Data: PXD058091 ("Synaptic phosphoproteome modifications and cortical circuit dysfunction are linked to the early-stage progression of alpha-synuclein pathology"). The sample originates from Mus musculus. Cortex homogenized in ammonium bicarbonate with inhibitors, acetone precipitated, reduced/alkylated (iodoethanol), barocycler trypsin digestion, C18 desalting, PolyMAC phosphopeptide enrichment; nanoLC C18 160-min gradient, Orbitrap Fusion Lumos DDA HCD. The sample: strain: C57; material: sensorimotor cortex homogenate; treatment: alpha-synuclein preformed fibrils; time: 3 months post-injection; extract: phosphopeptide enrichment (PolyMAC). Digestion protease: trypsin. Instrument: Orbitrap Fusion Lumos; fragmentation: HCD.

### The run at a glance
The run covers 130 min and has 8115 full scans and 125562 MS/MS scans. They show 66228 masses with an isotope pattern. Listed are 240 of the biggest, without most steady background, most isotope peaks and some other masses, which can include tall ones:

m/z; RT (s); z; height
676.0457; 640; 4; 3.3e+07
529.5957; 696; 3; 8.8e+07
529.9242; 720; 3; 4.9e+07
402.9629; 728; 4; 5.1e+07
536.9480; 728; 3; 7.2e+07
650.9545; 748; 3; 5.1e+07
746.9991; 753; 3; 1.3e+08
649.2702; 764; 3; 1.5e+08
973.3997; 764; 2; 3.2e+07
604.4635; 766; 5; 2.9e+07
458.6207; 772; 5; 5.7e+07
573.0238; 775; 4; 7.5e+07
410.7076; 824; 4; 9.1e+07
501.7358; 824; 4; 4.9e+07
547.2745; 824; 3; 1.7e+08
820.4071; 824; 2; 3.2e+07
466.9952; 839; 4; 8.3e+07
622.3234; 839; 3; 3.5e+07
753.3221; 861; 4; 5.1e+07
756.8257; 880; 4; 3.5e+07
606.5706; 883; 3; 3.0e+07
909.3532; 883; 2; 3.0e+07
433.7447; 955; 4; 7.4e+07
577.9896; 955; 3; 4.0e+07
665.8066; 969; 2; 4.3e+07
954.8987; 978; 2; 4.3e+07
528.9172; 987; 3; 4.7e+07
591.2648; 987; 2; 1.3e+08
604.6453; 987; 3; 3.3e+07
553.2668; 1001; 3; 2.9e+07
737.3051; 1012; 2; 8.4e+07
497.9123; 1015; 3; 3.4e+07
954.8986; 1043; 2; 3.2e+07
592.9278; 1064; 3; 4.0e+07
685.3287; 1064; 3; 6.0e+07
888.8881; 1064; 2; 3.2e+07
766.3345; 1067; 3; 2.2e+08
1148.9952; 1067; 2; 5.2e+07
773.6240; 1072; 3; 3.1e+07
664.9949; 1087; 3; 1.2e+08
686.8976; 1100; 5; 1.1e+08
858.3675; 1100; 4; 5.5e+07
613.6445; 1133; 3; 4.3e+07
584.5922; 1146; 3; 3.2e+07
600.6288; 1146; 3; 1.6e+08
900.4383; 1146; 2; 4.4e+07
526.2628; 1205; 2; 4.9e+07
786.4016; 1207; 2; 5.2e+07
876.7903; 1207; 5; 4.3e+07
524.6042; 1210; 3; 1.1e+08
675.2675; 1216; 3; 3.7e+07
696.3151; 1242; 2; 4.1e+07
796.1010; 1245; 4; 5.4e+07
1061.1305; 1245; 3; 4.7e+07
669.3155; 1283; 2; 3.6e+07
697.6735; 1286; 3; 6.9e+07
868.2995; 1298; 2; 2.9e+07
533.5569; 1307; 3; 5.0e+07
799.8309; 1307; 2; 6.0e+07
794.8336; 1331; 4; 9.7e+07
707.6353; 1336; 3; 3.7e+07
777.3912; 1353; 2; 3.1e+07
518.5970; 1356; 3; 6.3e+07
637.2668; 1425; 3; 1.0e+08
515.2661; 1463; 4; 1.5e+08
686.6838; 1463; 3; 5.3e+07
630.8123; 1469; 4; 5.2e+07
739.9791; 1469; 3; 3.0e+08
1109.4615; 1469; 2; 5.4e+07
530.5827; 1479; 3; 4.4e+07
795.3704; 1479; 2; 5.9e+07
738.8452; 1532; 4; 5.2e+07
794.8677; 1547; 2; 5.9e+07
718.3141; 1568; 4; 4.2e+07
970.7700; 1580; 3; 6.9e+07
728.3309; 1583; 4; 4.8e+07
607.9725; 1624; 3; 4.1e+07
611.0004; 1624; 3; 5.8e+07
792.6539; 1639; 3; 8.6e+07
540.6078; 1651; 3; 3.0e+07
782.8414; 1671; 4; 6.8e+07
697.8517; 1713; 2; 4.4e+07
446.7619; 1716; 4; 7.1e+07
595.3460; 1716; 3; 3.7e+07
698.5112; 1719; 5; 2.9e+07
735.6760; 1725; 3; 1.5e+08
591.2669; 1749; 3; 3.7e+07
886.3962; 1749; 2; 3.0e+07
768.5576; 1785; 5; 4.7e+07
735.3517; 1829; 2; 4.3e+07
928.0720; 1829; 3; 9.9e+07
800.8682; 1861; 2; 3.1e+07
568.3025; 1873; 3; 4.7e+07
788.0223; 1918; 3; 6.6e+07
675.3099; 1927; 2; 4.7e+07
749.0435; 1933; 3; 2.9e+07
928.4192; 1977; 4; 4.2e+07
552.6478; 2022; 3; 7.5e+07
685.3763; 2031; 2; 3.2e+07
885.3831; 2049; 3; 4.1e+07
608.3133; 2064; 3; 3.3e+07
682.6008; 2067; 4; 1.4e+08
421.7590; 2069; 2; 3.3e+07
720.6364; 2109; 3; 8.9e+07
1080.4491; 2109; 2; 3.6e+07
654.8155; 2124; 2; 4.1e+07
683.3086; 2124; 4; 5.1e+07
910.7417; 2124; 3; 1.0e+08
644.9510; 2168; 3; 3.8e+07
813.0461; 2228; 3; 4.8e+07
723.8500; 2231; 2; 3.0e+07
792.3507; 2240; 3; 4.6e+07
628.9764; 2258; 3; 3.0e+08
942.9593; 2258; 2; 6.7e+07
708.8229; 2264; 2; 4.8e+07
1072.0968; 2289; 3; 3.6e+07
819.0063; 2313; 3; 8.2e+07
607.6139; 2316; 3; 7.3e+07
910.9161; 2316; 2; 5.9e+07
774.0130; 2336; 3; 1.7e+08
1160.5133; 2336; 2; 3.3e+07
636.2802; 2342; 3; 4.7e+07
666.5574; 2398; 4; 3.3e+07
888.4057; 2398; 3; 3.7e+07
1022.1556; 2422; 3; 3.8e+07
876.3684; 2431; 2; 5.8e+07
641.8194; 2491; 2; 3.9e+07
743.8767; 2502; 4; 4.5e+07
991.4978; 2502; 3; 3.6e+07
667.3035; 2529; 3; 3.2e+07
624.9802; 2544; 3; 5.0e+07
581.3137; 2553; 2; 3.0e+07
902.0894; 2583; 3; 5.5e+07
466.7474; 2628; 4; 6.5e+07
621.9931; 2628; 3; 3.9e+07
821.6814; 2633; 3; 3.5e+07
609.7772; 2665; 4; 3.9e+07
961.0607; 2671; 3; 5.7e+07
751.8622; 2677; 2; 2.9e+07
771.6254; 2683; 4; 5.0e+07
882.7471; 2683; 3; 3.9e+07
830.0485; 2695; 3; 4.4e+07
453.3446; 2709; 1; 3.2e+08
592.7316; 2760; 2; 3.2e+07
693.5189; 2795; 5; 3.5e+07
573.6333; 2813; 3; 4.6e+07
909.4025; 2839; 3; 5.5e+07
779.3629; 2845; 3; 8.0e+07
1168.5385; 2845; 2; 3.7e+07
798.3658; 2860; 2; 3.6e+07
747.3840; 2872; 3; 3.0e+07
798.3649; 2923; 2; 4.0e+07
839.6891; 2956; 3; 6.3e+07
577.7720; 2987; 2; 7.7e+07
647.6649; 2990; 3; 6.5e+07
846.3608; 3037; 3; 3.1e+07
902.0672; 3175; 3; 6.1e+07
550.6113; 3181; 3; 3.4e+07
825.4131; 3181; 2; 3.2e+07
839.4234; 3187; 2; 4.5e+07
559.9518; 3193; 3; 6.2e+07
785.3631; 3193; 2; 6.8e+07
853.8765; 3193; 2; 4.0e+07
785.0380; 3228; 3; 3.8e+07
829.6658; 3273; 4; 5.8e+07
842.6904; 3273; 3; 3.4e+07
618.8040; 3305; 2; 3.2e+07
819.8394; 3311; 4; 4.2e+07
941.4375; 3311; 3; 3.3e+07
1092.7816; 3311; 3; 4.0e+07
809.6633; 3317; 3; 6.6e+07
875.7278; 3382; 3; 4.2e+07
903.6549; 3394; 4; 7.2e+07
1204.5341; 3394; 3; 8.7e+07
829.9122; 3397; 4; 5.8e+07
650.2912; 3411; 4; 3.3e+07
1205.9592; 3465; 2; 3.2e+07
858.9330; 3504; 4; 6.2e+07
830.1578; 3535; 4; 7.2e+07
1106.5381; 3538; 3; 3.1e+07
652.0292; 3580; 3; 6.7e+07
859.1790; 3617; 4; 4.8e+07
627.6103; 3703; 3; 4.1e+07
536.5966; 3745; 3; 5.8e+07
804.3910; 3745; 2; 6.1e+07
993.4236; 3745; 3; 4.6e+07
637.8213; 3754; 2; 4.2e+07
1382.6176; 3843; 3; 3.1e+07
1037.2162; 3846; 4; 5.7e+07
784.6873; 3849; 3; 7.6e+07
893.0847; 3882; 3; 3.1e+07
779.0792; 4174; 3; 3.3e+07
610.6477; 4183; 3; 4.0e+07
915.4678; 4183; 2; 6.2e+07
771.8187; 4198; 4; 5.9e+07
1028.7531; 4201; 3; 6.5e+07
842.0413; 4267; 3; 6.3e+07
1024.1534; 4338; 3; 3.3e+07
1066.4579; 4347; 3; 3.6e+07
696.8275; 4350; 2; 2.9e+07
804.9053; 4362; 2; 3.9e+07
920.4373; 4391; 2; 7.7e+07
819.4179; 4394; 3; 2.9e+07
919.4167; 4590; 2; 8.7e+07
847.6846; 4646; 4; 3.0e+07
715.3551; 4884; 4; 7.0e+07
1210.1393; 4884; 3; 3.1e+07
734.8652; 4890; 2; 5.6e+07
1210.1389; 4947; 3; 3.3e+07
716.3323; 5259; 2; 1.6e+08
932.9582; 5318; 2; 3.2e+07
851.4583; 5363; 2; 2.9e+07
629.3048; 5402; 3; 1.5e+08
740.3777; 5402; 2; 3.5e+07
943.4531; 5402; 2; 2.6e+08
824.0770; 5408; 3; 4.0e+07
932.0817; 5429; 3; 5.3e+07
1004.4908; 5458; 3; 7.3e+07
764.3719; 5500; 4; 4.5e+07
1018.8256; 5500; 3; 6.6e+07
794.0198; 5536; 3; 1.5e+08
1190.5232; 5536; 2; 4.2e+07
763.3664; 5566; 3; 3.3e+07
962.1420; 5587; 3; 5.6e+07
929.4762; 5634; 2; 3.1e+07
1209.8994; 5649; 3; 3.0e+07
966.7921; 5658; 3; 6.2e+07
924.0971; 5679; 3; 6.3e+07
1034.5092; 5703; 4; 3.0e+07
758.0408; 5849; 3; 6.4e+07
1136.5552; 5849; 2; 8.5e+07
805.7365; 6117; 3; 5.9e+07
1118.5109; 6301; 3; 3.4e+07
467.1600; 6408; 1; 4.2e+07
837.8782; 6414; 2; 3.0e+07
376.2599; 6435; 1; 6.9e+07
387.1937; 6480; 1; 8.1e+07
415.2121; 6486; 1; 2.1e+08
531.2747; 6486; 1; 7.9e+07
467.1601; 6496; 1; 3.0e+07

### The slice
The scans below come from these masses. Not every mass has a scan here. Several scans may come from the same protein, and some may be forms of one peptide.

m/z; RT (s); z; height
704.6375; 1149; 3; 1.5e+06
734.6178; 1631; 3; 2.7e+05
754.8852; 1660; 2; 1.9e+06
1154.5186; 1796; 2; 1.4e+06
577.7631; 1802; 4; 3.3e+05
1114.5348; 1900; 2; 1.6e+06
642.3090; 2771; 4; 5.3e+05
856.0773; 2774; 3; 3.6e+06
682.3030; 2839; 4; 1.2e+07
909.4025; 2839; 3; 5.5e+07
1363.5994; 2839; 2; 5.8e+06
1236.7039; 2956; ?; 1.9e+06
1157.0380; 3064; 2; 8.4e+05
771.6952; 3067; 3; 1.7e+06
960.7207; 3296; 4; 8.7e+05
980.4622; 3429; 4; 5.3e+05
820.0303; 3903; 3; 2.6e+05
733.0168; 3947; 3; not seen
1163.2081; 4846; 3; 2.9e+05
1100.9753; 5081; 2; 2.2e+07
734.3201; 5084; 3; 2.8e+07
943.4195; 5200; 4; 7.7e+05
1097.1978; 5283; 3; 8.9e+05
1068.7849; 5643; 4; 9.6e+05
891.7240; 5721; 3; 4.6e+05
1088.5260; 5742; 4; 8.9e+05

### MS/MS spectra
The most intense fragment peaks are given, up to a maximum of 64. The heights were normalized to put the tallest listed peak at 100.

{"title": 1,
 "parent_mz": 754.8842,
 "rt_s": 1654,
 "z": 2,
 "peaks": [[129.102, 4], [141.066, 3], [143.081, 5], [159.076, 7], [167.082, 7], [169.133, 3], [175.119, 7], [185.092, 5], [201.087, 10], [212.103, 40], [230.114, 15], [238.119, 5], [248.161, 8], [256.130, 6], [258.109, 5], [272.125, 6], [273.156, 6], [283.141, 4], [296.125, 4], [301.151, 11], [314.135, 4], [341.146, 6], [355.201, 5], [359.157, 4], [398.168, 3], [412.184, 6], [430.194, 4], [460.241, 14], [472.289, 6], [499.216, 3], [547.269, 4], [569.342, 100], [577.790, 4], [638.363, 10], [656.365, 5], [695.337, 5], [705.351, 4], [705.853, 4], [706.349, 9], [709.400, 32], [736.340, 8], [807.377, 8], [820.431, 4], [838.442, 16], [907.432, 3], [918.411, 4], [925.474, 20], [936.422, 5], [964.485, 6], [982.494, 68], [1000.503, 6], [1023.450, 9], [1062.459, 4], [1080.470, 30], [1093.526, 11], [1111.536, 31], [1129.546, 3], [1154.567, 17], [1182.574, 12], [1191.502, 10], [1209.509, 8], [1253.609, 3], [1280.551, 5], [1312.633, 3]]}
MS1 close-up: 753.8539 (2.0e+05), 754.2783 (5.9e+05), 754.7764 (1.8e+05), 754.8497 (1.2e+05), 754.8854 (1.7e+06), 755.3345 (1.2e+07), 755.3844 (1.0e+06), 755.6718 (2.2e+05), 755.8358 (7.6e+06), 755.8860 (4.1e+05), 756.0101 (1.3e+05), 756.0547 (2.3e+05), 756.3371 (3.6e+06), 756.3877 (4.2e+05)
Fragment assignments: y2 +TK at 248.161 | y4 +PD at 460.241 | y6 +PV at 656.365 | y9 +QES at 1000.503 | y11 +PG at 1154.567 | y11(2+) at 577.790 | y13 +SA at 1312.633 | y14(2+) +P at 705.351 | b4 at 355.201 | y1-H2O at 129.102 | y6-H2O at 638.363 | y9-H2O at 982.494 | b12-NH3 at 1129.546 | a2 at 169.133 | internal PSA-H2O at 238.119 | internal PSA at 256.130 | internal PGQ at 283.141 | internal ESP-H2O at 296.125 | internal ESP at 314.135 | internal PGQE at 412.184 | internal PGQES at 499.216 | y14(2+)+i at 705.853
Rank 1: VPSAPGQESPVPDTK, probability 99%

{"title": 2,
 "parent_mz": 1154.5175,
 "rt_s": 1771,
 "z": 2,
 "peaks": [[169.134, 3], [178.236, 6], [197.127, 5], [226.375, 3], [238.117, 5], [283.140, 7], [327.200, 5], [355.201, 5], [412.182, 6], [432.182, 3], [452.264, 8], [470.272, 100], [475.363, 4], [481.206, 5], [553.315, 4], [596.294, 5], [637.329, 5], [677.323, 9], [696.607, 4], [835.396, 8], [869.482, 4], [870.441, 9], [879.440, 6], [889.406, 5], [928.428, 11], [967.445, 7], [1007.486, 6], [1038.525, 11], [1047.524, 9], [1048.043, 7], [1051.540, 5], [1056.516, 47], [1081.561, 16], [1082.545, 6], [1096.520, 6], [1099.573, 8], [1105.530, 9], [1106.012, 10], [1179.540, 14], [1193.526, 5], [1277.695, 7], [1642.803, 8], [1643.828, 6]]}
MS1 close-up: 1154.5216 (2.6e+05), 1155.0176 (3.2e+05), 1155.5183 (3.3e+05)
Fragment assignments: y4 at 470.272 | y8 at 967.445 | y10 +PD at 1179.540 | b2 +VP at 197.127 | b4 +SA at 355.201 | b7 +PGQ at 637.329 | y4-H2O at 452.264 | y5-H3PO4 at 553.315 | y8-H3PO4 at 869.482 | y10-H3PO4 at 1081.561 | y12-H3PO4 at 1277.695 | y17-H3PO4(2+) at 928.428 | y19-H3PO4(2+) at 1007.486 | b9-H3PO4 at 835.396 | a2 at 169.134 | a4 at 327.200 | p-H3PO4(2+) at 1105.530 | internal PGQ at 283.140 | internal PGQE at 412.182
Rank 1: VPSAPGQES[Phospho]PVPDTKST[Phospho]PPTR, probability 80%; alternatively VPSAPGQES[Phospho]PVPDTKS[Phospho]TPPTR, probability 5%; alternatively something else, probability 15%

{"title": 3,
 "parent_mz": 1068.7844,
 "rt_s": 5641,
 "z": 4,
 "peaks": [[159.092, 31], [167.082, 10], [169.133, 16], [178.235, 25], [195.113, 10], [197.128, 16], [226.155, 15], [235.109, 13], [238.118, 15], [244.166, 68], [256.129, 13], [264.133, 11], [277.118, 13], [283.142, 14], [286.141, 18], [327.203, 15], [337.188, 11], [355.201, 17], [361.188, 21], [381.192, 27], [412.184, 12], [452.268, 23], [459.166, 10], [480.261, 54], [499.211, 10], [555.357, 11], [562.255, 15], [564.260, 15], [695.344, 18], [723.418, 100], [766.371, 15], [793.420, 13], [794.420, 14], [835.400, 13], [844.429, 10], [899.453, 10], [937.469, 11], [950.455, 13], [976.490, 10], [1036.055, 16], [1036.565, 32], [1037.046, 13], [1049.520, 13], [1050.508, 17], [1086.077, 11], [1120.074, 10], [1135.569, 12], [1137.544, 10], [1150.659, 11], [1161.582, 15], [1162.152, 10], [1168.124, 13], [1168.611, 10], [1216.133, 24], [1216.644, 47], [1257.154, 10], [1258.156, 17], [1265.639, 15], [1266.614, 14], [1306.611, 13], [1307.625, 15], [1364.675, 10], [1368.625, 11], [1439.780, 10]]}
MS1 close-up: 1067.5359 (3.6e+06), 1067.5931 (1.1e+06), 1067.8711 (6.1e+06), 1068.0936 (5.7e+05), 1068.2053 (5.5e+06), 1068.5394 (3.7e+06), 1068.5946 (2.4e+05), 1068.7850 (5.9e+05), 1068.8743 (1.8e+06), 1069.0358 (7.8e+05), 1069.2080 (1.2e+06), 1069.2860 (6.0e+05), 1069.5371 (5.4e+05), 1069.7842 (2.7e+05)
Fragment assignments: y2 +PK at 244.166 | y6 at 723.418 | y9 +AEI at 1036.565 | y22(2+) at 1257.154 | b2 +VP at 197.128 | b4 +SA at 355.201 | b8 at 766.371 | b10 +SP at 950.455 | b11 +V at 1049.520 | y2-H2O at 226.155 | b4-H2O at 337.188 | b9-H2O at 835.400 | a2 at 169.133 | a4 at 327.203 | internal PSA-H2O at 238.118 | internal PSA at 256.129 | internal TPS at 286.141 | internal PPW at 381.192 | internal PGQE at 412.184 | internal PPWV at 480.261 | internal PGQES at 499.211 | internal PPTRNE at 695.344 | W immonium at 159.092
Rank 1: VPSAPGQESPVPDTKST[Phospho]PPTRNEPTTPSWLAEIPPWVPK as its M+1 isotope, probability 30%; alternatively VPSAPGQESPVPDTKS[Phospho]TPPTRNEPTTPSWLAEIPPWVPK as its M+1 isotope, probability 10%; alternatively VPSAPGQESPVPDT[Phospho]KSTPPTRNEPTTPSWLAEIPPWVPK as its M+1 isotope, probability 5%; alternatively something else, probability 55%

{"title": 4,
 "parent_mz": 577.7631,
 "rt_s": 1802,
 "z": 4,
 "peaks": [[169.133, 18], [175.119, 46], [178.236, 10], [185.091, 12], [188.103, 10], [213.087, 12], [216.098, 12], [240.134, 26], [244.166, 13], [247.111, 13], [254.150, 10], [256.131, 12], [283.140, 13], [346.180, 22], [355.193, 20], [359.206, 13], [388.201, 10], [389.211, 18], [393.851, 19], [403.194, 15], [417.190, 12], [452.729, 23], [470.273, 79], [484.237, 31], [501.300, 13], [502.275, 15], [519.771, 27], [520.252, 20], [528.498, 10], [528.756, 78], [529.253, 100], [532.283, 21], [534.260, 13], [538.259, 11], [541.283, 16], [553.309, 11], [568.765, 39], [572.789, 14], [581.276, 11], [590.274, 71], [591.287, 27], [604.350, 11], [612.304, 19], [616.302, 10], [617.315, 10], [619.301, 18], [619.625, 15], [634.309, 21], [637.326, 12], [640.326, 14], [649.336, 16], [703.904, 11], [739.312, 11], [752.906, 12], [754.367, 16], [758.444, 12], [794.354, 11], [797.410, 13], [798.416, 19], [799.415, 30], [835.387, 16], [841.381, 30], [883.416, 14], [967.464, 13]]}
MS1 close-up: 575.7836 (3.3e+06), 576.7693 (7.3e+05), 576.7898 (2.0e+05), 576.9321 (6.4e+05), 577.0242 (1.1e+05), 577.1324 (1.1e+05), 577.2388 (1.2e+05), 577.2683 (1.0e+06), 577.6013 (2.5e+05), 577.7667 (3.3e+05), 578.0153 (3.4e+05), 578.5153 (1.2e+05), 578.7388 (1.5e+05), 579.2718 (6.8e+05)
Fragment assignments: y1 +R at 175.119 | y4 +PPT at 470.273 | y8 at 967.464 | y8(2+) at 484.237 | y10(2+) +PD at 590.274 | y10(3+) at 393.851 | b4 at 355.193 | b7 +PGQ at 637.326 | y5-H3PO4 at 553.309 | y10-H3PO4(2+) at 541.283 | y10-H2O(2+) at 581.276 | b9-H3PO4 at 835.387 | a2 at 169.133 | internal PSA at 256.131 | internal PGQ at 283.140 | internal PSAPGQ at 538.259
Rank 1: VPSAPGQES[Phospho]PVPDTKST[Phospho]PPTR, probability 70%; alternatively VPSAPGQES[Phospho]PVPDTKS[Phospho]TPPTR, probability 10%; alternatively VPSAPGQES[Phospho]PVPDT[Phospho]KSTPPTR, probability 5%; alternatively something else, probability 15%

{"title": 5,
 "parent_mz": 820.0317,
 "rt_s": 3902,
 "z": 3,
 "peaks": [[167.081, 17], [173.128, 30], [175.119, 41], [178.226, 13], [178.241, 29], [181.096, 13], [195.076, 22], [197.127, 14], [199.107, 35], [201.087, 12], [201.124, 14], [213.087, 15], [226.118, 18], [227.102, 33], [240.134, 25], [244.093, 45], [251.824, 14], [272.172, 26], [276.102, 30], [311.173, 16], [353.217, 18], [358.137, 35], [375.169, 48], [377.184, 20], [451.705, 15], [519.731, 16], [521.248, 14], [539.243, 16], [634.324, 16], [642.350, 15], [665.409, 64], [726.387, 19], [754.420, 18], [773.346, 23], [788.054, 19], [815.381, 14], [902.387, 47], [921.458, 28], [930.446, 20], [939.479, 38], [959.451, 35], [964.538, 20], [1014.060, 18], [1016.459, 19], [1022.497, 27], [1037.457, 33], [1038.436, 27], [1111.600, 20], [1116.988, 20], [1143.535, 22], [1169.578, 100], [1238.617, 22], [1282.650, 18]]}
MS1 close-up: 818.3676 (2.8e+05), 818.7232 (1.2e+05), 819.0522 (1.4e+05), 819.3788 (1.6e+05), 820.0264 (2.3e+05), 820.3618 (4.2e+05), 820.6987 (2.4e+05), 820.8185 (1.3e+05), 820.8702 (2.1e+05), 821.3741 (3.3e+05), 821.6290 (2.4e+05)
Fragment assignments: y9 at 1037.457 | b2 +M[Oxidation]Q at 276.102 | b3 +V at 375.169 | b7 at 773.346 | b8 +E at 902.387 | y2-NH3 at 201.124 | y9-H3PO4 at 939.479 | b3-CH4SO at 311.173 | b3-NH3 at 358.137
Rank 1: M[Oxidation]QVPTAEEMSSLTPESS[Phospho]PELAK, probability 45%; alternatively M[Oxidation]QVPTAEEMSSLTPES[Phospho]SPELAK, probability 15%; alternatively something else, probability 40%

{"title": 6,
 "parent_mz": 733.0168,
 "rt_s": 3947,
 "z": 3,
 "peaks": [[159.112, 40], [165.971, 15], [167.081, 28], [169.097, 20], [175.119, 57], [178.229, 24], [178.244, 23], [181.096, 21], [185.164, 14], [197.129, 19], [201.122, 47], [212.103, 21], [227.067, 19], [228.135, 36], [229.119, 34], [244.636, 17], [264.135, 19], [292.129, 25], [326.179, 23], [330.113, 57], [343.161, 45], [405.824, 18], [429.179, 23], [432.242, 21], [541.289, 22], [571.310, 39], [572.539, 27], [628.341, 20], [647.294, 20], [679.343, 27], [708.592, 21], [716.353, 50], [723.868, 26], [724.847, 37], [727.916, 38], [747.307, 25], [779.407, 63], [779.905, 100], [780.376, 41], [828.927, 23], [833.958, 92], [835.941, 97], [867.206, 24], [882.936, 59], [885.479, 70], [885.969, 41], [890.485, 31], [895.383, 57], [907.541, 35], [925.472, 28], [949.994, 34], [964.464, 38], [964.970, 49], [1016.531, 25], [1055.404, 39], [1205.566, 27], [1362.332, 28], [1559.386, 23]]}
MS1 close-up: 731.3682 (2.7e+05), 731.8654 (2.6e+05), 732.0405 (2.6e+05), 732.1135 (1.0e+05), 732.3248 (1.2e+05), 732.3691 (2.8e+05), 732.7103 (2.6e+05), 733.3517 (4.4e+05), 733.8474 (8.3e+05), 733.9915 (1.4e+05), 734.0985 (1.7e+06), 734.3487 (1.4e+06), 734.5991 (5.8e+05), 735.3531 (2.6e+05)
Fragment assignments: y1 +R at 175.119 | y12(2+) at 571.310 | y14(2+) +TD at 679.343 | y16(2+) +SI at 779.407 | y17(2+) +L at 835.941 | y18(2+) +V at 885.479 | y19(2+) +E at 949.994 | b3-H3PO4 at 330.113 | b4-H3PO4 at 429.179 | y16(2+)+i at 779.905
Rank 1: S[Phospho]MEVLSITDAGSGGSPVPTRR, probability 90%

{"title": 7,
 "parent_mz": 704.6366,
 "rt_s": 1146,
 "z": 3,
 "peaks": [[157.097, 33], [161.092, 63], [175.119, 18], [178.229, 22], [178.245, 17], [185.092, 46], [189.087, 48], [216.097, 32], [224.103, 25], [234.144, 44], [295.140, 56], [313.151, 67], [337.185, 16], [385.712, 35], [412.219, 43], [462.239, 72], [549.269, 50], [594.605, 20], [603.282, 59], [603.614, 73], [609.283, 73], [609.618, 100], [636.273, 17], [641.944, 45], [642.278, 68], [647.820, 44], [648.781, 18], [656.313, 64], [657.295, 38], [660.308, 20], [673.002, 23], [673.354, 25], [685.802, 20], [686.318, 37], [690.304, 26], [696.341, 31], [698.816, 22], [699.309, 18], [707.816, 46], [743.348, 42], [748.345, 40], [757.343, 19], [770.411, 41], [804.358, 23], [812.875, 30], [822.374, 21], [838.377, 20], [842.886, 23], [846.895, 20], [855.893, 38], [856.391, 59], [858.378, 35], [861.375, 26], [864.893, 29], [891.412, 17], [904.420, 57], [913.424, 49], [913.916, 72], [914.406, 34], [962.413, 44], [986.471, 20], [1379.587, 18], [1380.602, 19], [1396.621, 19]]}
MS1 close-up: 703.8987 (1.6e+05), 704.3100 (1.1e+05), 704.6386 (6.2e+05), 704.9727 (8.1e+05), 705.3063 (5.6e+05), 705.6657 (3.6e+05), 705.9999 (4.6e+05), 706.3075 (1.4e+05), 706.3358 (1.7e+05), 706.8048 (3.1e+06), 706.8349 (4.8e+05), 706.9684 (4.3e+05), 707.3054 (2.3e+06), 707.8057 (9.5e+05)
Fragment assignments: y2 +SK at 234.144 | y4 +PM at 462.239 | y5 +S at 549.269 | y7 +GH at 743.348 | y8 +D at 858.378 | y9 +K at 986.471 | y17(2+) at 962.413 | y17(3+) at 641.944 | b2 +ST at 189.087 | y12-H3PO4(2+) at 657.295 | y13-H3PO4(2+) at 707.816 | y14-H3PO4(2+) at 757.343 | y16-H3PO4(2+) at 864.893 | y17-H3PO4(2+) at 913.424 | a2 at 161.092 | internal PSQ-H2O at 295.140 | internal PSQ at 313.151 | internal PSQV at 412.219 | y17(3+)+i at 642.278
Rank 1: STPSQVTS[Phospho]EEKDGHSPMSK, probability 90%; alternatively STPSQVT[Phospho]SEEKDGHSPMSK, probability 10%

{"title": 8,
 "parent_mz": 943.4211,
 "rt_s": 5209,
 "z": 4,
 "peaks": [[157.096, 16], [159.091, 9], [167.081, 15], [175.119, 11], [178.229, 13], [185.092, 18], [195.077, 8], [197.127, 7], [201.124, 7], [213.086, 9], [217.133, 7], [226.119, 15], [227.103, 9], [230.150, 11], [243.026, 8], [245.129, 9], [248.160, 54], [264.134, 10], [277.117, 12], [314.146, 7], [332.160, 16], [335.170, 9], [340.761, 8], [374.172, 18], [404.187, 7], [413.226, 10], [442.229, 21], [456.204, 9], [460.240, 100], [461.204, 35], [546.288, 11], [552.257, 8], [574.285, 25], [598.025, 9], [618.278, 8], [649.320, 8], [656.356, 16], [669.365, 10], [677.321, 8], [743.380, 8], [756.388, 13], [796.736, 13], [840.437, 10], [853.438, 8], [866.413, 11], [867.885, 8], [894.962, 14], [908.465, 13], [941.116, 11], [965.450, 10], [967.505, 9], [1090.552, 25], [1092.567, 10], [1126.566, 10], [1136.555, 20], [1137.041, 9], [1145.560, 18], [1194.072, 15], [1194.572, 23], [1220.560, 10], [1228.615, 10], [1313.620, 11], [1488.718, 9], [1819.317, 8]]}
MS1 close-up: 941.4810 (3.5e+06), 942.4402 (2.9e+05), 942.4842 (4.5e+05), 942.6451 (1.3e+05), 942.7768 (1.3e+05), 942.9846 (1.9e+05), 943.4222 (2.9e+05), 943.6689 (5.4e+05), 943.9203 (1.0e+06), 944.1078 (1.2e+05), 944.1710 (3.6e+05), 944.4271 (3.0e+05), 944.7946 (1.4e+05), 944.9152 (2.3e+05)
Against scan 1, the neutral mass is about 2261.90 Da heavier. Recurring here: that scan's y2, y4 and y6.
Fragment assignments: y2 +TK at 248.160 | y4 +PD at 460.240 | y6 +PV at 656.356 | y18(2+) at 965.450 | b2 +SP at 185.092 | b3 +F at 332.160 | b4 +E at 461.204 | b5 +I at 574.285 | y2-H2O at 230.150 | y4-H2O at 442.229 | y11-H3PO4 at 1136.555 | y22-H3PO4(2+) at 1145.560 | y23-H3PO4(2+) at 1194.072 | b2-H2O at 167.081 | b3-H2O at 314.146 | b6-H2O at 669.365 | b7-H3PO4 at 756.388 | b8-H3PO4 at 853.438 | a2 at 157.096 | a5 at 546.288 | internal VP at 197.127 | internal PD at 213.086 | internal PF-CO at 217.133 | internal APG at 226.119 | internal PE at 227.103 | internal PF at 245.129 | internal FE at 277.117 | internal PFE at 374.172 | y23-H3PO4(2+)+i at 1194.572
Rank 1: SPFEIIS[Phospho]PPAS[Phospho]PPEMTGQRVPSAPGQES[Phospho]PVPDTK, probability 80%; alternatively SPFEIIS[Phospho]PPAS[Phospho]PPEMTGQRVPS[Phospho]APGQESPVPDTK, probability 10%

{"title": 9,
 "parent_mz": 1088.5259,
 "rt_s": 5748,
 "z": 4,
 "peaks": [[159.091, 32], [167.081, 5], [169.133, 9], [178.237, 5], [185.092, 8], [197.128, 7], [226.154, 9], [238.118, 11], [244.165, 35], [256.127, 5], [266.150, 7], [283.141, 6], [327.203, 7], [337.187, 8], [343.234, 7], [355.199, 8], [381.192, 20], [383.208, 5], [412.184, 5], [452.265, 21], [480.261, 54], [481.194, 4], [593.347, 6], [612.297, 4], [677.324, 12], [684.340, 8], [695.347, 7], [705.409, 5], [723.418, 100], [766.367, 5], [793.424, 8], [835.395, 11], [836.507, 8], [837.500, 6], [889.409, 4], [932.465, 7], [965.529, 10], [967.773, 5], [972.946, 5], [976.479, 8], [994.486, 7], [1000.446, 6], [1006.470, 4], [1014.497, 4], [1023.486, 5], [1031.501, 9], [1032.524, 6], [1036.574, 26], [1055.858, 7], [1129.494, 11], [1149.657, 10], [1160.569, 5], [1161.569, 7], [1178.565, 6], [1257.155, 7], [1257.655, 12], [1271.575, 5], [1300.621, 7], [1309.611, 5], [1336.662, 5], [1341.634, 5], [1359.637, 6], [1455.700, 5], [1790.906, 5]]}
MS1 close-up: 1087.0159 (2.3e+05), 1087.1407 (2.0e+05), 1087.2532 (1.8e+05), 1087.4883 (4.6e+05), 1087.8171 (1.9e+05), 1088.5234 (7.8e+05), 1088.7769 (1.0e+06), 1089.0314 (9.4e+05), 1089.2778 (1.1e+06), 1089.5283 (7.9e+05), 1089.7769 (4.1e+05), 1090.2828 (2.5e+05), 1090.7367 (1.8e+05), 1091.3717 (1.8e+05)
Fragment assignments: y2 +PK at 244.165 | y3 +V at 343.234 | y6 +PPW at 723.418 | y7 +I at 836.507 | y8 +E at 965.529 | y9 +A at 1036.574 | y10 +L at 1149.657 | y22(2+) at 1257.155 | y34(3+) at 1300.621 | b2 +VP at 197.128 | b4 +SA at 355.199 | b8 at 766.367 | b11 +S[Phospho]PV at 1129.494 | y2-H2O at 226.154 | b3-H2O at 266.150 | b4-H2O at 337.187 | b9-H3PO4 at 835.395 | b10-H3PO4 at 932.465 | b11-H3PO4 at 1031.501 | a2 at 169.133 | a4 at 327.203 | internal PS-H2O at 167.081 | internal PS at 185.092 | internal PSA-H2O at 238.118 | internal PSA at 256.127 | internal PGQ at 283.141 | internal PPW at 381.192 | internal PWV at 383.208 | internal PGQE at 412.184 | internal PPWV at 480.261 | internal PPTRNE at 695.347 | W immonium at 159.091 | y22(2+)+i at 1257.655
Rank 1: VPSAPGQES[Phospho]PVPDTKST[Phospho]PPTRNEPTTPSWLAEIPPWVPK, probability 35%; alternatively VPSAPGQES[Phospho]PVPDTKS[Phospho]TPPTRNEPTTPSWLAEIPPWVPK, probability 15%; alternatively VPSAPGQES[Phospho]PVPDTKSTPPTRNEPTT[Phospho]PSWLAEIPPWVPK, probability 10%; alternatively VPSAPGQES[Phospho]PVPDT[Phospho]KSTPPTRNEPTTPSWLAEIPPWVPK, probability 5%; alternatively something else, probability 35%

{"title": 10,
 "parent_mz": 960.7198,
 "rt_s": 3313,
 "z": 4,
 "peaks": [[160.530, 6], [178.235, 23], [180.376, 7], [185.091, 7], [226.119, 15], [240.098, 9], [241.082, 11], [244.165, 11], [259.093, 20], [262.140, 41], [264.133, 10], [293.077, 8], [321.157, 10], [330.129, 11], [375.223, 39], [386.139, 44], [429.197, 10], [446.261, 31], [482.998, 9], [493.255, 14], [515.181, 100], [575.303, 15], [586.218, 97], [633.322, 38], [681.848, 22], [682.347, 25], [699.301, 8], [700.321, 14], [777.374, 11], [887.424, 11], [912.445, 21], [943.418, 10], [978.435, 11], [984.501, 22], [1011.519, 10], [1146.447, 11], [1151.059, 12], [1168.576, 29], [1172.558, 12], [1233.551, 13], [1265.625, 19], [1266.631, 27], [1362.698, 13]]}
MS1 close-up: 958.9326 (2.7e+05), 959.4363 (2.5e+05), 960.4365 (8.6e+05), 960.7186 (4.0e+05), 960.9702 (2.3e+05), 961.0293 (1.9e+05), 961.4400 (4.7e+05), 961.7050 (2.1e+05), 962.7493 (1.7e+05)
Fragment assignments: y11 at 984.501 | y13 +PS at 1168.576 | y14 +P at 1265.625 | y14(2+) at 633.322 | y15 +P at 1362.698 | y15(2+) at 681.848 | b12-H2O at 1233.551 | b21-H3PO4(2+) at 1011.519 | y15(2+)+i at 682.347 | y14+i at 1266.631
Rank 1: SSGGTPLHS[Phospho]PLHTPRASPTGTPGTTPPPSPGGGVGGAAWR as its M+2 isotope, probability 15%; alternatively SSGGT[Phospho]PLHSPLHTPRASPTGTPGTTPPPSPGGGVGGAAWR as its M+2 isotope, probability 10%; alternatively SSGGTPLHSPLHTPRAS[Phospho]PTGTPGTTPPPSPGGGVGGAAWR as its M+2 isotope, probability 10%; alternatively SSGGTPLHSPLHT[Phospho]PRASPTGTPGTTPPPSPGGGVGGAAWR as its M+2 isotope, probability 5%; alternatively something else, probability 60%

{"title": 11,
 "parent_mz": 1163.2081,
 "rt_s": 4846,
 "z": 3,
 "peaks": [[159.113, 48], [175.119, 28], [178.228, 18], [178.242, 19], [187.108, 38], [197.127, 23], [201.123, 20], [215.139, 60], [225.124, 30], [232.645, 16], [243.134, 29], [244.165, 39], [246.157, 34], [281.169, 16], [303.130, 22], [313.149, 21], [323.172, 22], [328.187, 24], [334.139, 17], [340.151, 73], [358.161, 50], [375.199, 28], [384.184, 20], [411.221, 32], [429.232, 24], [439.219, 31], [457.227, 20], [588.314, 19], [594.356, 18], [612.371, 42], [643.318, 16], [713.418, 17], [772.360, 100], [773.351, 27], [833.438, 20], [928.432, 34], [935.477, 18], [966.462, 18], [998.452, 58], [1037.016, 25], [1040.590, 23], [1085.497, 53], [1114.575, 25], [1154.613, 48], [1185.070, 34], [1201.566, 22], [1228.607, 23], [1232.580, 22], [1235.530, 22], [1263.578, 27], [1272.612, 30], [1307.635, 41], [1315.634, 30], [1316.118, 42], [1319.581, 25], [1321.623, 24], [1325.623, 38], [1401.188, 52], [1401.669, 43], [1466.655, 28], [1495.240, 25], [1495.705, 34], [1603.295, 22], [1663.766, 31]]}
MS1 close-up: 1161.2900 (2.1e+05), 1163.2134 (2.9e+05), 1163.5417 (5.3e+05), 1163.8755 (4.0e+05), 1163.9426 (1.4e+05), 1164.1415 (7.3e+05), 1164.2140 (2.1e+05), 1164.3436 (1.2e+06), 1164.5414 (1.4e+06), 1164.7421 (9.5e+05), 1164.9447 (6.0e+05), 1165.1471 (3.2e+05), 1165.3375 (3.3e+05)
Fragment assignments: y1 +R at 175.119 | y2 +A at 246.157 | y3 +E at 375.199 | y8 at 772.360 | y10 +PE at 998.452 | y11 +S at 1085.497 | y13 +SF at 1319.581 | y14 +F at 1466.655 | b2 +SV at 187.108 | y23-H3PO4(2+) at 1185.070 | y24-H3PO4(2+) at 1228.607 | y26-H3PO4(2+) at 1315.634 | b4-H2O at 313.149 | a2 at 159.113 | internal SGAS at 303.130
Rank 1: SVSGASTGLSSSPLSSPRS[Phospho]PVFSFSPEPGAGDEAR, probability 50%; alternatively SVSGASTGLSSSPLSS[Phospho]PRSPVFSFSPEPGAGDEAR, probability 20%; alternatively SVSGASTGLSSSPLS[Phospho]SPRSPVFSFSPEPGAGDEAR, probability 15%; alternatively SVSGASTGLSSS[Phospho]PLSSPRSPVFSFSPEPGAGDEAR, probability 5%

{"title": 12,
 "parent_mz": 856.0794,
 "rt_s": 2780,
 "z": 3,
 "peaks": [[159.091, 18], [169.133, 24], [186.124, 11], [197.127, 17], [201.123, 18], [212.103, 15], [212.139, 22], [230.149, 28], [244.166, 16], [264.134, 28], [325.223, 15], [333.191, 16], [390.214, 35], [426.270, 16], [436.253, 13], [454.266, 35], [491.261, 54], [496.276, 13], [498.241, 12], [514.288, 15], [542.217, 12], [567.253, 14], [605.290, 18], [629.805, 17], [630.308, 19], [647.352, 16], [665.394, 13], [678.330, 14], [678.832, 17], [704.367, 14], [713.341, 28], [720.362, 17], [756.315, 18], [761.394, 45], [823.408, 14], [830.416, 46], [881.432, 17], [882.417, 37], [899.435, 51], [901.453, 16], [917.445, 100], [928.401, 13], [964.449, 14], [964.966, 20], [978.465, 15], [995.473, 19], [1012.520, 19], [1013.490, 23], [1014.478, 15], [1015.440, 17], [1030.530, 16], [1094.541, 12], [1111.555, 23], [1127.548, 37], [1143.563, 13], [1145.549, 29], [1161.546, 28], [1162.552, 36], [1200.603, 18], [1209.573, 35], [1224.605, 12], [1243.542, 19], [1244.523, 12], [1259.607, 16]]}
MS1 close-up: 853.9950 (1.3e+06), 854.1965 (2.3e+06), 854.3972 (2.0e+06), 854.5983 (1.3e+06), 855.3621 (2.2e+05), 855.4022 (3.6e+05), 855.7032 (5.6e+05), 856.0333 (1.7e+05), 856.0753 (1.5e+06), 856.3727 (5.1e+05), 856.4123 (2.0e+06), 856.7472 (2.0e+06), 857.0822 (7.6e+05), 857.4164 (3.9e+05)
Fragment assignments: y2 +WK at 333.191 | y3 +G at 390.214 | y4 +T at 491.261 | y6 +GV at 647.352 | y7 +G at 704.367 | y8 +G at 761.394 | y9 +S[Phospho] at 928.401 | y12 +DIS at 1243.542 | b2 +KT at 230.149 | b4 +PV at 426.270 | y9-H3PO4 at 830.416 | y10-H3PO4 at 917.445 | y11-H3PO4 at 1030.530 | y12-H3PO4 at 1145.549 | b2-H2O at 212.139 | b6-H2O at 665.394 | p-H3PO4(3+) at 823.408 | internal PVK at 325.223 | internal PVKE at 454.266 | internal PNSEN at 542.217 | W immonium at 159.091
Rank 1: KTPVKEPNSENVDISS[Phospho]GGGVTGWK, probability 95%

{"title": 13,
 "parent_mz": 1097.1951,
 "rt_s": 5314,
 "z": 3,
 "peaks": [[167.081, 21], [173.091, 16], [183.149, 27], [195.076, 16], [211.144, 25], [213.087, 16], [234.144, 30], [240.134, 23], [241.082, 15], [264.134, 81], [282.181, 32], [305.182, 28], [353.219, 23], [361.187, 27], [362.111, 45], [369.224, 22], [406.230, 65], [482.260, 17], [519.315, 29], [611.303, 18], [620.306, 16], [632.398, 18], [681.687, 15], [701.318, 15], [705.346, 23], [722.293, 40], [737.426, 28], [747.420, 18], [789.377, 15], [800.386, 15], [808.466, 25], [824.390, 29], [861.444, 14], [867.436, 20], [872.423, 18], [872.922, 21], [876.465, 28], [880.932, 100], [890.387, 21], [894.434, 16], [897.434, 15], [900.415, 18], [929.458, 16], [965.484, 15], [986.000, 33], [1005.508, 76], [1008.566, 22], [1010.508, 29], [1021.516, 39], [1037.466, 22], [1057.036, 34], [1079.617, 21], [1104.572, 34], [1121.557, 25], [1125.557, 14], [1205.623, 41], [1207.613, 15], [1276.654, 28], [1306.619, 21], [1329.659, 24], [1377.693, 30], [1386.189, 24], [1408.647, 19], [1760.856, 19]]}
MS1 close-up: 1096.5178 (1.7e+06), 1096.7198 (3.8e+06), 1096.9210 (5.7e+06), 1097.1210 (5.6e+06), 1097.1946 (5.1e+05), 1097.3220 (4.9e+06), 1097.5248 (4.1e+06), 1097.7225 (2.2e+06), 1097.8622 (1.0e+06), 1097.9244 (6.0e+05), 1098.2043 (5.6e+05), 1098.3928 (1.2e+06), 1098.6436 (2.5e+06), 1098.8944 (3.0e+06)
Fragment assignments: y3 +PPR at 369.224 | y7 at 737.426 | y8 +A at 808.466 | y10 +SL at 1008.566 | y11 +A at 1079.617
Rank 1: ELSSAVS[Phospho]PPNLHSDTPTFSYASLAGPTIPPR, probability 20%; alternatively ELSS[Phospho]AVSPPNLHSDTPTFSYASLAGPTIPPR, probability 15%; alternatively ELSSAVSPPNLHSDTPTFSY[Phospho]ASLAGPTIPPR, probability 10%; alternatively ELS[Phospho]SAVSPPNLHSDTPTFSYASLAGPTIPPR, probability 5%; alternatively something else, probability 50%

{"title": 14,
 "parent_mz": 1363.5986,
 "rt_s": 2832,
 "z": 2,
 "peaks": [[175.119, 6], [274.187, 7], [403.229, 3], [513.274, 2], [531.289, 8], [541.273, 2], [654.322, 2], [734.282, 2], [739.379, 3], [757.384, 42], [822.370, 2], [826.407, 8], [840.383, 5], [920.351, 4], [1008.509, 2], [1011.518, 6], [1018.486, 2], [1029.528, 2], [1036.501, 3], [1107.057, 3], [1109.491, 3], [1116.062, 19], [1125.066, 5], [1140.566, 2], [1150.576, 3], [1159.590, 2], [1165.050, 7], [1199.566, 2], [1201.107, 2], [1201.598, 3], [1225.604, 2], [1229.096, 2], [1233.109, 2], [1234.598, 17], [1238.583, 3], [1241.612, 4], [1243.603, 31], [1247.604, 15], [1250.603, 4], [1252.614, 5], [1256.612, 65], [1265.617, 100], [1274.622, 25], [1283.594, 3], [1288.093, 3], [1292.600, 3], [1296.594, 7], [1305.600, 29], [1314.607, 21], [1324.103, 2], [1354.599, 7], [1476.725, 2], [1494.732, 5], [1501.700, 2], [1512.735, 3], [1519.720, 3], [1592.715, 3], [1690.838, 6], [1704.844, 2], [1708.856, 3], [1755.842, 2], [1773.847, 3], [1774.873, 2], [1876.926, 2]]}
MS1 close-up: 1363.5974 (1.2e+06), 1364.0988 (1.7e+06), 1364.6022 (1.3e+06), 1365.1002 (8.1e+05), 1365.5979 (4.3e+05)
Fragment assignments: y1 +R at 175.119 | y2 +V at 274.187 | y3 +E at 403.229 | y4 +Q at 531.289 | y6 +PE at 757.384 | y9 +GKS[Phospho] at 1109.491 | y13 at 1592.715 | y20(2+) at 1165.050 | y4-H2O at 513.274 | y6-H2O at 739.379 | y7-H3PO4 at 826.407 | y9-H3PO4 at 1011.518 | y10-H3PO4 at 1140.566 | y13-H3PO4 at 1494.732 | y15-H3PO4 at 1690.838 | y17-H3PO4 at 1876.926 | y20-H3PO4(2+) at 1116.062 | y21-H3PO4(2+) at 1199.566 | b6-H3PO4 at 654.322 | b6-H2O at 734.282 | b8-H3PO4 at 840.383 | b8-H2O at 920.351 | b10-H3PO4 at 1036.501 | b14-H3PO4 at 1519.720 | b16-H3PO4 at 1704.844 | p-H3PO4(2+) at 1314.607 | p-H2O(2+) at 1354.599 | internal PTRGE at 541.273
Rank 1: ETS[Phospho]PTRGEPVPAWEGKS[Phospho]PEQEVR, probability 95%

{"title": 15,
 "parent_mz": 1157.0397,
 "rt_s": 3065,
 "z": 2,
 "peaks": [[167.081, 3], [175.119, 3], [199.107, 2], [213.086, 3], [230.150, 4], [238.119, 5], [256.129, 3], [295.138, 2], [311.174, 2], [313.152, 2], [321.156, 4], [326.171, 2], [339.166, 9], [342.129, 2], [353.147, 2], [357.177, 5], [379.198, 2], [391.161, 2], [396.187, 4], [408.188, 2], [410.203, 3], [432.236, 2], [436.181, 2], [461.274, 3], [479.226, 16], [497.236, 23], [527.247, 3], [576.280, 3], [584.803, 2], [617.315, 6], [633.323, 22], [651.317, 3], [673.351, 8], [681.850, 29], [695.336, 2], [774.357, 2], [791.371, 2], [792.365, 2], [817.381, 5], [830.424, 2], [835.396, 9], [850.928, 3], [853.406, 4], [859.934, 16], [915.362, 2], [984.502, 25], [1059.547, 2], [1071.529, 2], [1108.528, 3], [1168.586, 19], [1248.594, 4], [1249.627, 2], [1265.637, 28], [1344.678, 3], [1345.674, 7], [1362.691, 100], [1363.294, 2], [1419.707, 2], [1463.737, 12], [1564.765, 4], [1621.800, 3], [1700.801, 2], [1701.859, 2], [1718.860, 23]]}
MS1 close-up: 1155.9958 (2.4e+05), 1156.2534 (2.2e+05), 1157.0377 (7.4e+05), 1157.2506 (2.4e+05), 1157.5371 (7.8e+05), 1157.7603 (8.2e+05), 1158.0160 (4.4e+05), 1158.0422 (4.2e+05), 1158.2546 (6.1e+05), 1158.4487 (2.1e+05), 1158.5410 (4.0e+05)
Fragment assignments: y1 +R at 175.119 | y3 +AW at 432.236 | y6 +GGA at 617.315 | y9 +GGV at 830.424 | y11 +PG at 984.502 | y12 +S at 1071.529 | y13 +P at 1168.586 | y14 +P at 1265.637 | y14(2+) at 633.323 | y15 +P at 1362.691 | y15(2+) at 681.850 | y16 +T at 1463.737 | y18 +GT at 1621.800 | y19 +P at 1718.860 | y19(2+) at 859.934 | b3 +ASP at 256.129 | b4 +T at 357.177 | y13-NH3(2+) at 576.280 | y15-H2O at 1344.678 | y15-NH3 at 1345.674 | y19-H2O(2+) at 850.928 | b3-H2O at 238.119 | b4-H2O at 339.166 | b5-H2O at 396.187 | b6-H3PO4 at 497.236 | b10-H3PO4 at 853.406 | internal PT at 199.107 | internal PPPS at 379.198
Rank 1: ASPTGT[Phospho]PGTTPPPSPGGGVGGAAWR, probability 90%; alternatively ASPT[Phospho]GTPGTTPPPSPGGGVGGAAWR, probability 5%

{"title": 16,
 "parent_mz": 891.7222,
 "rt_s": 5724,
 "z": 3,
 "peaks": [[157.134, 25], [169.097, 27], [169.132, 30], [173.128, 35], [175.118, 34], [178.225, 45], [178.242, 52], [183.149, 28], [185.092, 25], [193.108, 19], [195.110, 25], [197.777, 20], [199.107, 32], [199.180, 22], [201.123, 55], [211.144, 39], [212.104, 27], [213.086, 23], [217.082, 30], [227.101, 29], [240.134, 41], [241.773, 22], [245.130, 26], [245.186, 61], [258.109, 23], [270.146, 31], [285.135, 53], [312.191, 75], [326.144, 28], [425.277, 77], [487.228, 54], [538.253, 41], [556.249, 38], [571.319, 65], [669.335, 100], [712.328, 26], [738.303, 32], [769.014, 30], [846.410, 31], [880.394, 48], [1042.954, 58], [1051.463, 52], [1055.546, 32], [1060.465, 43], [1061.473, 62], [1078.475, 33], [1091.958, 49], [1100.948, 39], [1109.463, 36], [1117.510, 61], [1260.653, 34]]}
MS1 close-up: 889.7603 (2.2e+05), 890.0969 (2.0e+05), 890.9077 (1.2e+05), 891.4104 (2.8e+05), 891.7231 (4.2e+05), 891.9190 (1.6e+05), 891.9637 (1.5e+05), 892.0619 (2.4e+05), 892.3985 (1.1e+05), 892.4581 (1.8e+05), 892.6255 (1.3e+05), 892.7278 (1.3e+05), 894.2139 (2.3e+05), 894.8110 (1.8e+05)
Fragment assignments: -
Rank 1: unknown

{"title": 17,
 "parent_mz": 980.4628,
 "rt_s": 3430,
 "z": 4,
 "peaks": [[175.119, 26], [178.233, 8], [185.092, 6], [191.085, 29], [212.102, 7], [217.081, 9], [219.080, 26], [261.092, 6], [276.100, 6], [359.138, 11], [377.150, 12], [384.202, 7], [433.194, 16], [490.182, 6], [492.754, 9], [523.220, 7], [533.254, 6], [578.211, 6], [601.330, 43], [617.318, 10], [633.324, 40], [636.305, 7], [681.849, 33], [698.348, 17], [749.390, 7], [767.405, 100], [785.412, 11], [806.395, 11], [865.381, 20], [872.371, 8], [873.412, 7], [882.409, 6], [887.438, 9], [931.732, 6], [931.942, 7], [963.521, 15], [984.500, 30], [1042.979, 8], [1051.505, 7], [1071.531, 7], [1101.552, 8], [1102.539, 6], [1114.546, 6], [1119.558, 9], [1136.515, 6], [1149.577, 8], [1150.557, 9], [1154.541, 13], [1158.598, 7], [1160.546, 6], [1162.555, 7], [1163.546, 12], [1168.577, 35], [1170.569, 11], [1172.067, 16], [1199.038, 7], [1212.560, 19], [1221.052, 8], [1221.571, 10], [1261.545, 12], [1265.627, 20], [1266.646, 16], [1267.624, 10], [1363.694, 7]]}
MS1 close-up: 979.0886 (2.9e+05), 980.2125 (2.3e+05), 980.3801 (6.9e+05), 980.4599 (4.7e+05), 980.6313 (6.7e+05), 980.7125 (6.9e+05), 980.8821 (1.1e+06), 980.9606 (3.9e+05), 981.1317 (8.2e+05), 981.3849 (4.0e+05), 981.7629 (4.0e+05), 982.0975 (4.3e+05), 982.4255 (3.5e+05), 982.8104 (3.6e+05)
Fragment assignments: y1 +R at 175.119 | y6 at 617.318 | y10 at 887.438 | y11 +P at 984.500 | y11(2+) at 492.754 | y12 +S at 1071.531 | y13 +P at 1168.577 | y14 +P at 1265.627 | y14(2+) at 633.324 | y15(2+) +P at 681.849 | b17-H3PO4(2+) at 873.412 | b21-H3PO4(2+) at 1051.505 | internal PGG at 212.102
Rank 1: SSGGTPLHS[Phospho]PLHTPRAS[Phospho]PTGTPGTTPPPSPGGGVGGAAWR as its M+1 isotope, probability 10%; alternatively SSGGT[Phospho]PLHS[Phospho]PLHTPRASPTGTPGTTPPPSPGGGVGGAAWR as its M+1 isotope, probability 10%; alternatively SSGGTPLHS[Phospho]PLHT[Phospho]PRASPTGTPGTTPPPSPGGGVGGAAWR as its M+1 isotope, probability 10%; alternatively SSGGT[Phospho]PLHSPLHTPRAS[Phospho]PTGTPGTTPPPSPGGGVGGAAWR as its M+1 isotope, probability 10%; alternatively something else, probability 60%

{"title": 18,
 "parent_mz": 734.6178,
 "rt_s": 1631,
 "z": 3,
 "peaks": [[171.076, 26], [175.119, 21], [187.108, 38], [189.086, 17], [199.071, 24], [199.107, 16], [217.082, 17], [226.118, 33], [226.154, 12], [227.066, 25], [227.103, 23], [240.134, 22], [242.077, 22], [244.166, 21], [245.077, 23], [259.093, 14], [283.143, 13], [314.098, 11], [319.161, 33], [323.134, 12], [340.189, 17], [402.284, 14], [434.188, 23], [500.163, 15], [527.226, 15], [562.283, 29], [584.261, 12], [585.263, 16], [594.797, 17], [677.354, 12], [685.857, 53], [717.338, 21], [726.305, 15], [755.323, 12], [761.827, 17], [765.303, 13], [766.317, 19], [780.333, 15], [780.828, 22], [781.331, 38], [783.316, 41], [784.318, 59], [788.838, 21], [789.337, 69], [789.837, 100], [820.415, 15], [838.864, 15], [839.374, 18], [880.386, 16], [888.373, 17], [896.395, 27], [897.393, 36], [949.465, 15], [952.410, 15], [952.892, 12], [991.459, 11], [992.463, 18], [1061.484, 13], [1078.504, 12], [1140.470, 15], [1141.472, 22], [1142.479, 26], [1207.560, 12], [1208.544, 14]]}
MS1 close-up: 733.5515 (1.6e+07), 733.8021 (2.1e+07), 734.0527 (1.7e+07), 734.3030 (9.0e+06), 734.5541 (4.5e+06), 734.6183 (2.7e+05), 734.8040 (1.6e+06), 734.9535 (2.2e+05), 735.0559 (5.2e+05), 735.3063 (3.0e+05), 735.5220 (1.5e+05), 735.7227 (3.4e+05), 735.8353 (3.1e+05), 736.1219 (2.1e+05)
Fragment assignments: y1 +R at 175.119 | y3 +KV at 402.284 | y10-NH3(2+) at 594.797
Rank 1: GS[Phospho]TES[Phospho]C[Carbamidomethyl]NTTTEDEDLKVR, probability 10%; alternatively GSTES[Phospho]C[Carbamidomethyl]NTT[Phospho]TEDEDLKVR, probability 5%; alternatively GSTES[Phospho]C[Carbamidomethyl]NT[Phospho]TTEDEDLKVR, probability 5%; alternatively GSTES[Phospho]C[Carbamidomethyl]NTTT[Phospho]EDEDLKVR, probability 5%; alternatively something else, probability 75%

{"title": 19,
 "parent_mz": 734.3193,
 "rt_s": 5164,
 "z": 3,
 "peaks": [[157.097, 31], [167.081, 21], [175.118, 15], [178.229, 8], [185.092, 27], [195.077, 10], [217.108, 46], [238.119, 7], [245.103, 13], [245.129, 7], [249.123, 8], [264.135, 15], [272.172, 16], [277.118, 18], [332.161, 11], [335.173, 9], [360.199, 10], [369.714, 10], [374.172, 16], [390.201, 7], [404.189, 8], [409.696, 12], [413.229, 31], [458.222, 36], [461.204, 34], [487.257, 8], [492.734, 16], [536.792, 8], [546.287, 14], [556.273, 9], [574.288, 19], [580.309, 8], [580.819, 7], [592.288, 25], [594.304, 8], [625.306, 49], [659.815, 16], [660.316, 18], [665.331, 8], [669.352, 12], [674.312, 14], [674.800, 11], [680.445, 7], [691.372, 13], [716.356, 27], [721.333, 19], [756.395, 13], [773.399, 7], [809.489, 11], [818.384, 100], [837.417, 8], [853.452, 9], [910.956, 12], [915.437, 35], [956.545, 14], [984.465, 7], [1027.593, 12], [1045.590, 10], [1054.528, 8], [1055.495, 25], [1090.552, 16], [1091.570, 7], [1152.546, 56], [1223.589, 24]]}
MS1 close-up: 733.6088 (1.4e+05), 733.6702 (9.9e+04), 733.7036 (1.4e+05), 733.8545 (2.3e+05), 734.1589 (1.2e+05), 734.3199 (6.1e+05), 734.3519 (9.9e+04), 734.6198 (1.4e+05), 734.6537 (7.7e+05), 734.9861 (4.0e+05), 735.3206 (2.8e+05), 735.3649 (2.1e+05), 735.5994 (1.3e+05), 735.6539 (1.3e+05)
Fragment assignments: y1 +R at 175.118 | y3 +GQ at 360.199 | y5 +MT at 592.288 | y6 +E at 721.333 | y7 +P at 818.384 | y7(2+) at 409.696 | y8 +P at 915.437 | y8(2+) at 458.222 | b2 +SP at 185.092 | b3 +F at 332.161 | b4 +E at 461.204 | b5 +I at 574.288 | y9-H3PO4 at 984.465 | y9-H3PO4(2+) at 492.734 | y10-H3PO4 at 1055.495 | y11-H3PO4 at 1152.546 | y12-H3PO4(2+) at 625.306 | b2-H2O at 167.081 | b5-H2O at 556.273 | b7-H3PO4 at 756.395 | b8-H3PO4 at 853.452 | a2 at 157.097 | internal PF at 245.129 | internal FE-CO at 249.123 | internal FE at 277.118 | internal PFE at 374.172 | internal FEI at 390.201 | internal PFEI at 487.257
Rank 1: SPFEIIS[Phospho]PPAS[Phospho]PPEMTGQR, probability 99%

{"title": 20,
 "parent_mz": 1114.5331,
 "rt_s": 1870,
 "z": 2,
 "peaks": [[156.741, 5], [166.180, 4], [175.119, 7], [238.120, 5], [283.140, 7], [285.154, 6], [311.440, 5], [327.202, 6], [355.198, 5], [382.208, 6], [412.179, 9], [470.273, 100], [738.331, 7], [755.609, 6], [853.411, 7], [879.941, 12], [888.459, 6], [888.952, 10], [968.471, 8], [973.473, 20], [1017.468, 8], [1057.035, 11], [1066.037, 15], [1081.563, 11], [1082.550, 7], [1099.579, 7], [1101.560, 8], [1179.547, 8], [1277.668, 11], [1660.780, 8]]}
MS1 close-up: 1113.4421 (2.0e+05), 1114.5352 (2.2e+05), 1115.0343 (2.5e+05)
Fragment assignments: y1 +R at 175.119 | y4 +PPT at 470.273 | y6 +ST[Phospho] at 738.331 | y10 at 1179.547 | b4 at 355.198 | b9 at 853.411 | y10-H3PO4 at 1081.563 | y12-H3PO4 at 1277.668 | y17-H3PO4(2+) at 888.459 | a4 at 327.202 | internal PGQ at 283.140
Rank 1: VPSAPGQESPVPDTKST[Phospho]PPTR, probability 65%; alternatively VPSAPGQESPVPDTKS[Phospho]TPPTR, probability 10%; alternatively VPSAPGQESPVPDT[Phospho]KSTPPTR, probability 10%

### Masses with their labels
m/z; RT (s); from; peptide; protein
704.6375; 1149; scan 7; STPSQVTS[Phospho]EEKDGHSPMSK (site uncertain); Map1a
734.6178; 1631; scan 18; GS[Phospho]TES[Phospho]C[Carbamidomethyl]NTTTEDEDLKVR (only a guess); Camk2g, if the peptide is right
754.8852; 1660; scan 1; VPSAPGQESPVPDTK; Map1a
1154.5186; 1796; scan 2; VPSAPGQES[Phospho]PVPDTKST[Phospho]PPTR (site uncertain); Map1a
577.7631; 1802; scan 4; VPSAPGQES[Phospho]PVPDTKST[Phospho]PPTR (site uncertain); Map1a
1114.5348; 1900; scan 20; VPSAPGQESPVPDTKST[Phospho]PPTR (site uncertain); Map1a
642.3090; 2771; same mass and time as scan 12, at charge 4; KTPVKEPNSENVDISS[Phospho]GGGVTGWK; Rab10
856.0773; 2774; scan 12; KTPVKEPNSENVDISS[Phospho]GGGVTGWK; Rab10
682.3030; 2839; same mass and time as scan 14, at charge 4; ETS[Phospho]PTRGEPVPAWEGKS[Phospho]PEQEVR; Map1a
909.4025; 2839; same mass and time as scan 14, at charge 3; ETS[Phospho]PTRGEPVPAWEGKS[Phospho]PEQEVR; Map1a
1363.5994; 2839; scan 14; ETS[Phospho]PTRGEPVPAWEGKS[Phospho]PEQEVR; Map1a
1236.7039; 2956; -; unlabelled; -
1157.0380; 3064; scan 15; ASPTGT[Phospho]PGTTPPPSPGGGVGGAAWR (site uncertain); Brsk1
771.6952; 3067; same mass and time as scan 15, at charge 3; ASPTGT[Phospho]PGTTPPPSPGGGVGGAAWR (site uncertain); Brsk1
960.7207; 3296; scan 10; SSGGTPLHS[Phospho]PLHTPRASPTGTPGTTPPPSPGGGVGGAAWR as its M+2 isotope (only a guess); Brsk1, if the peptide is right
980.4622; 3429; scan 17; SSGGTPLHS[Phospho]PLHTPRAS[Phospho]PTGTPGTTPPPSPGGGVGGAAWR as its M+1 isotope (only a guess); Brsk1, if the peptide is right
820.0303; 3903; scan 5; M[Oxidation]QVPTAEEMSSLTPESS[Phospho]PELAK (only a guess); Brsk1, if the peptide is right
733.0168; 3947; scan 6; S[Phospho]MEVLSITDAGSGGSPVPTRR; Brsk1
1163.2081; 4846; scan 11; SVSGASTGLSSSPLSSPRS[Phospho]PVFSFSPEPGAGDEAR (site uncertain); Brsk1
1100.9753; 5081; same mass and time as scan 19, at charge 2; SPFEIIS[Phospho]PPAS[Phospho]PPEMTGQR; Map1a
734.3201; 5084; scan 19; SPFEIIS[Phospho]PPAS[Phospho]PPEMTGQR; Map1a
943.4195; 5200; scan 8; SPFEIIS[Phospho]PPAS[Phospho]PPEMTGQRVPSAPGQES[Phospho]PVPDTK (site uncertain); Map1a
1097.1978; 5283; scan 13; ELSSAVS[Phospho]PPNLHSDTPTFSYASLAGPTIPPR (only a guess); Map1a, if the peptide is right
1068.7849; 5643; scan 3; VPSAPGQESPVPDTKST[Phospho]PPTRNEPTTPSWLAEIPPWVPK as its M+1 isotope (only a guess); Map1a, if the peptide is right
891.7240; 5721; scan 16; unlabelled; -
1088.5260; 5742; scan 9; VPSAPGQES[Phospho]PVPDTKST[Phospho]PPTRNEPTTPSWLAEIPPWVPK (only a guess); Map1a, if the peptide is right

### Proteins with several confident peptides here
- Scans 1, 2, 4, 7, 8, 14, 19 and 20: 6 peptides of Microtubule-associated protein 1A (Map1a, Q9QYR6). These scans cover residues 1632-1654, 1762-1801 and 2623-2641 of its 2776 residues. Scans 3, 9 and 13 may belong here too.
- Scans 6, 11 and 15: 3 peptides of Serine/threonine-protein kinase BRSK1 (Brsk1, Q5RJI5). These scans cover residues 399-419, 432-466 and 526-550 of its 778 residues. Scans 5, 10 and 17 may belong here too.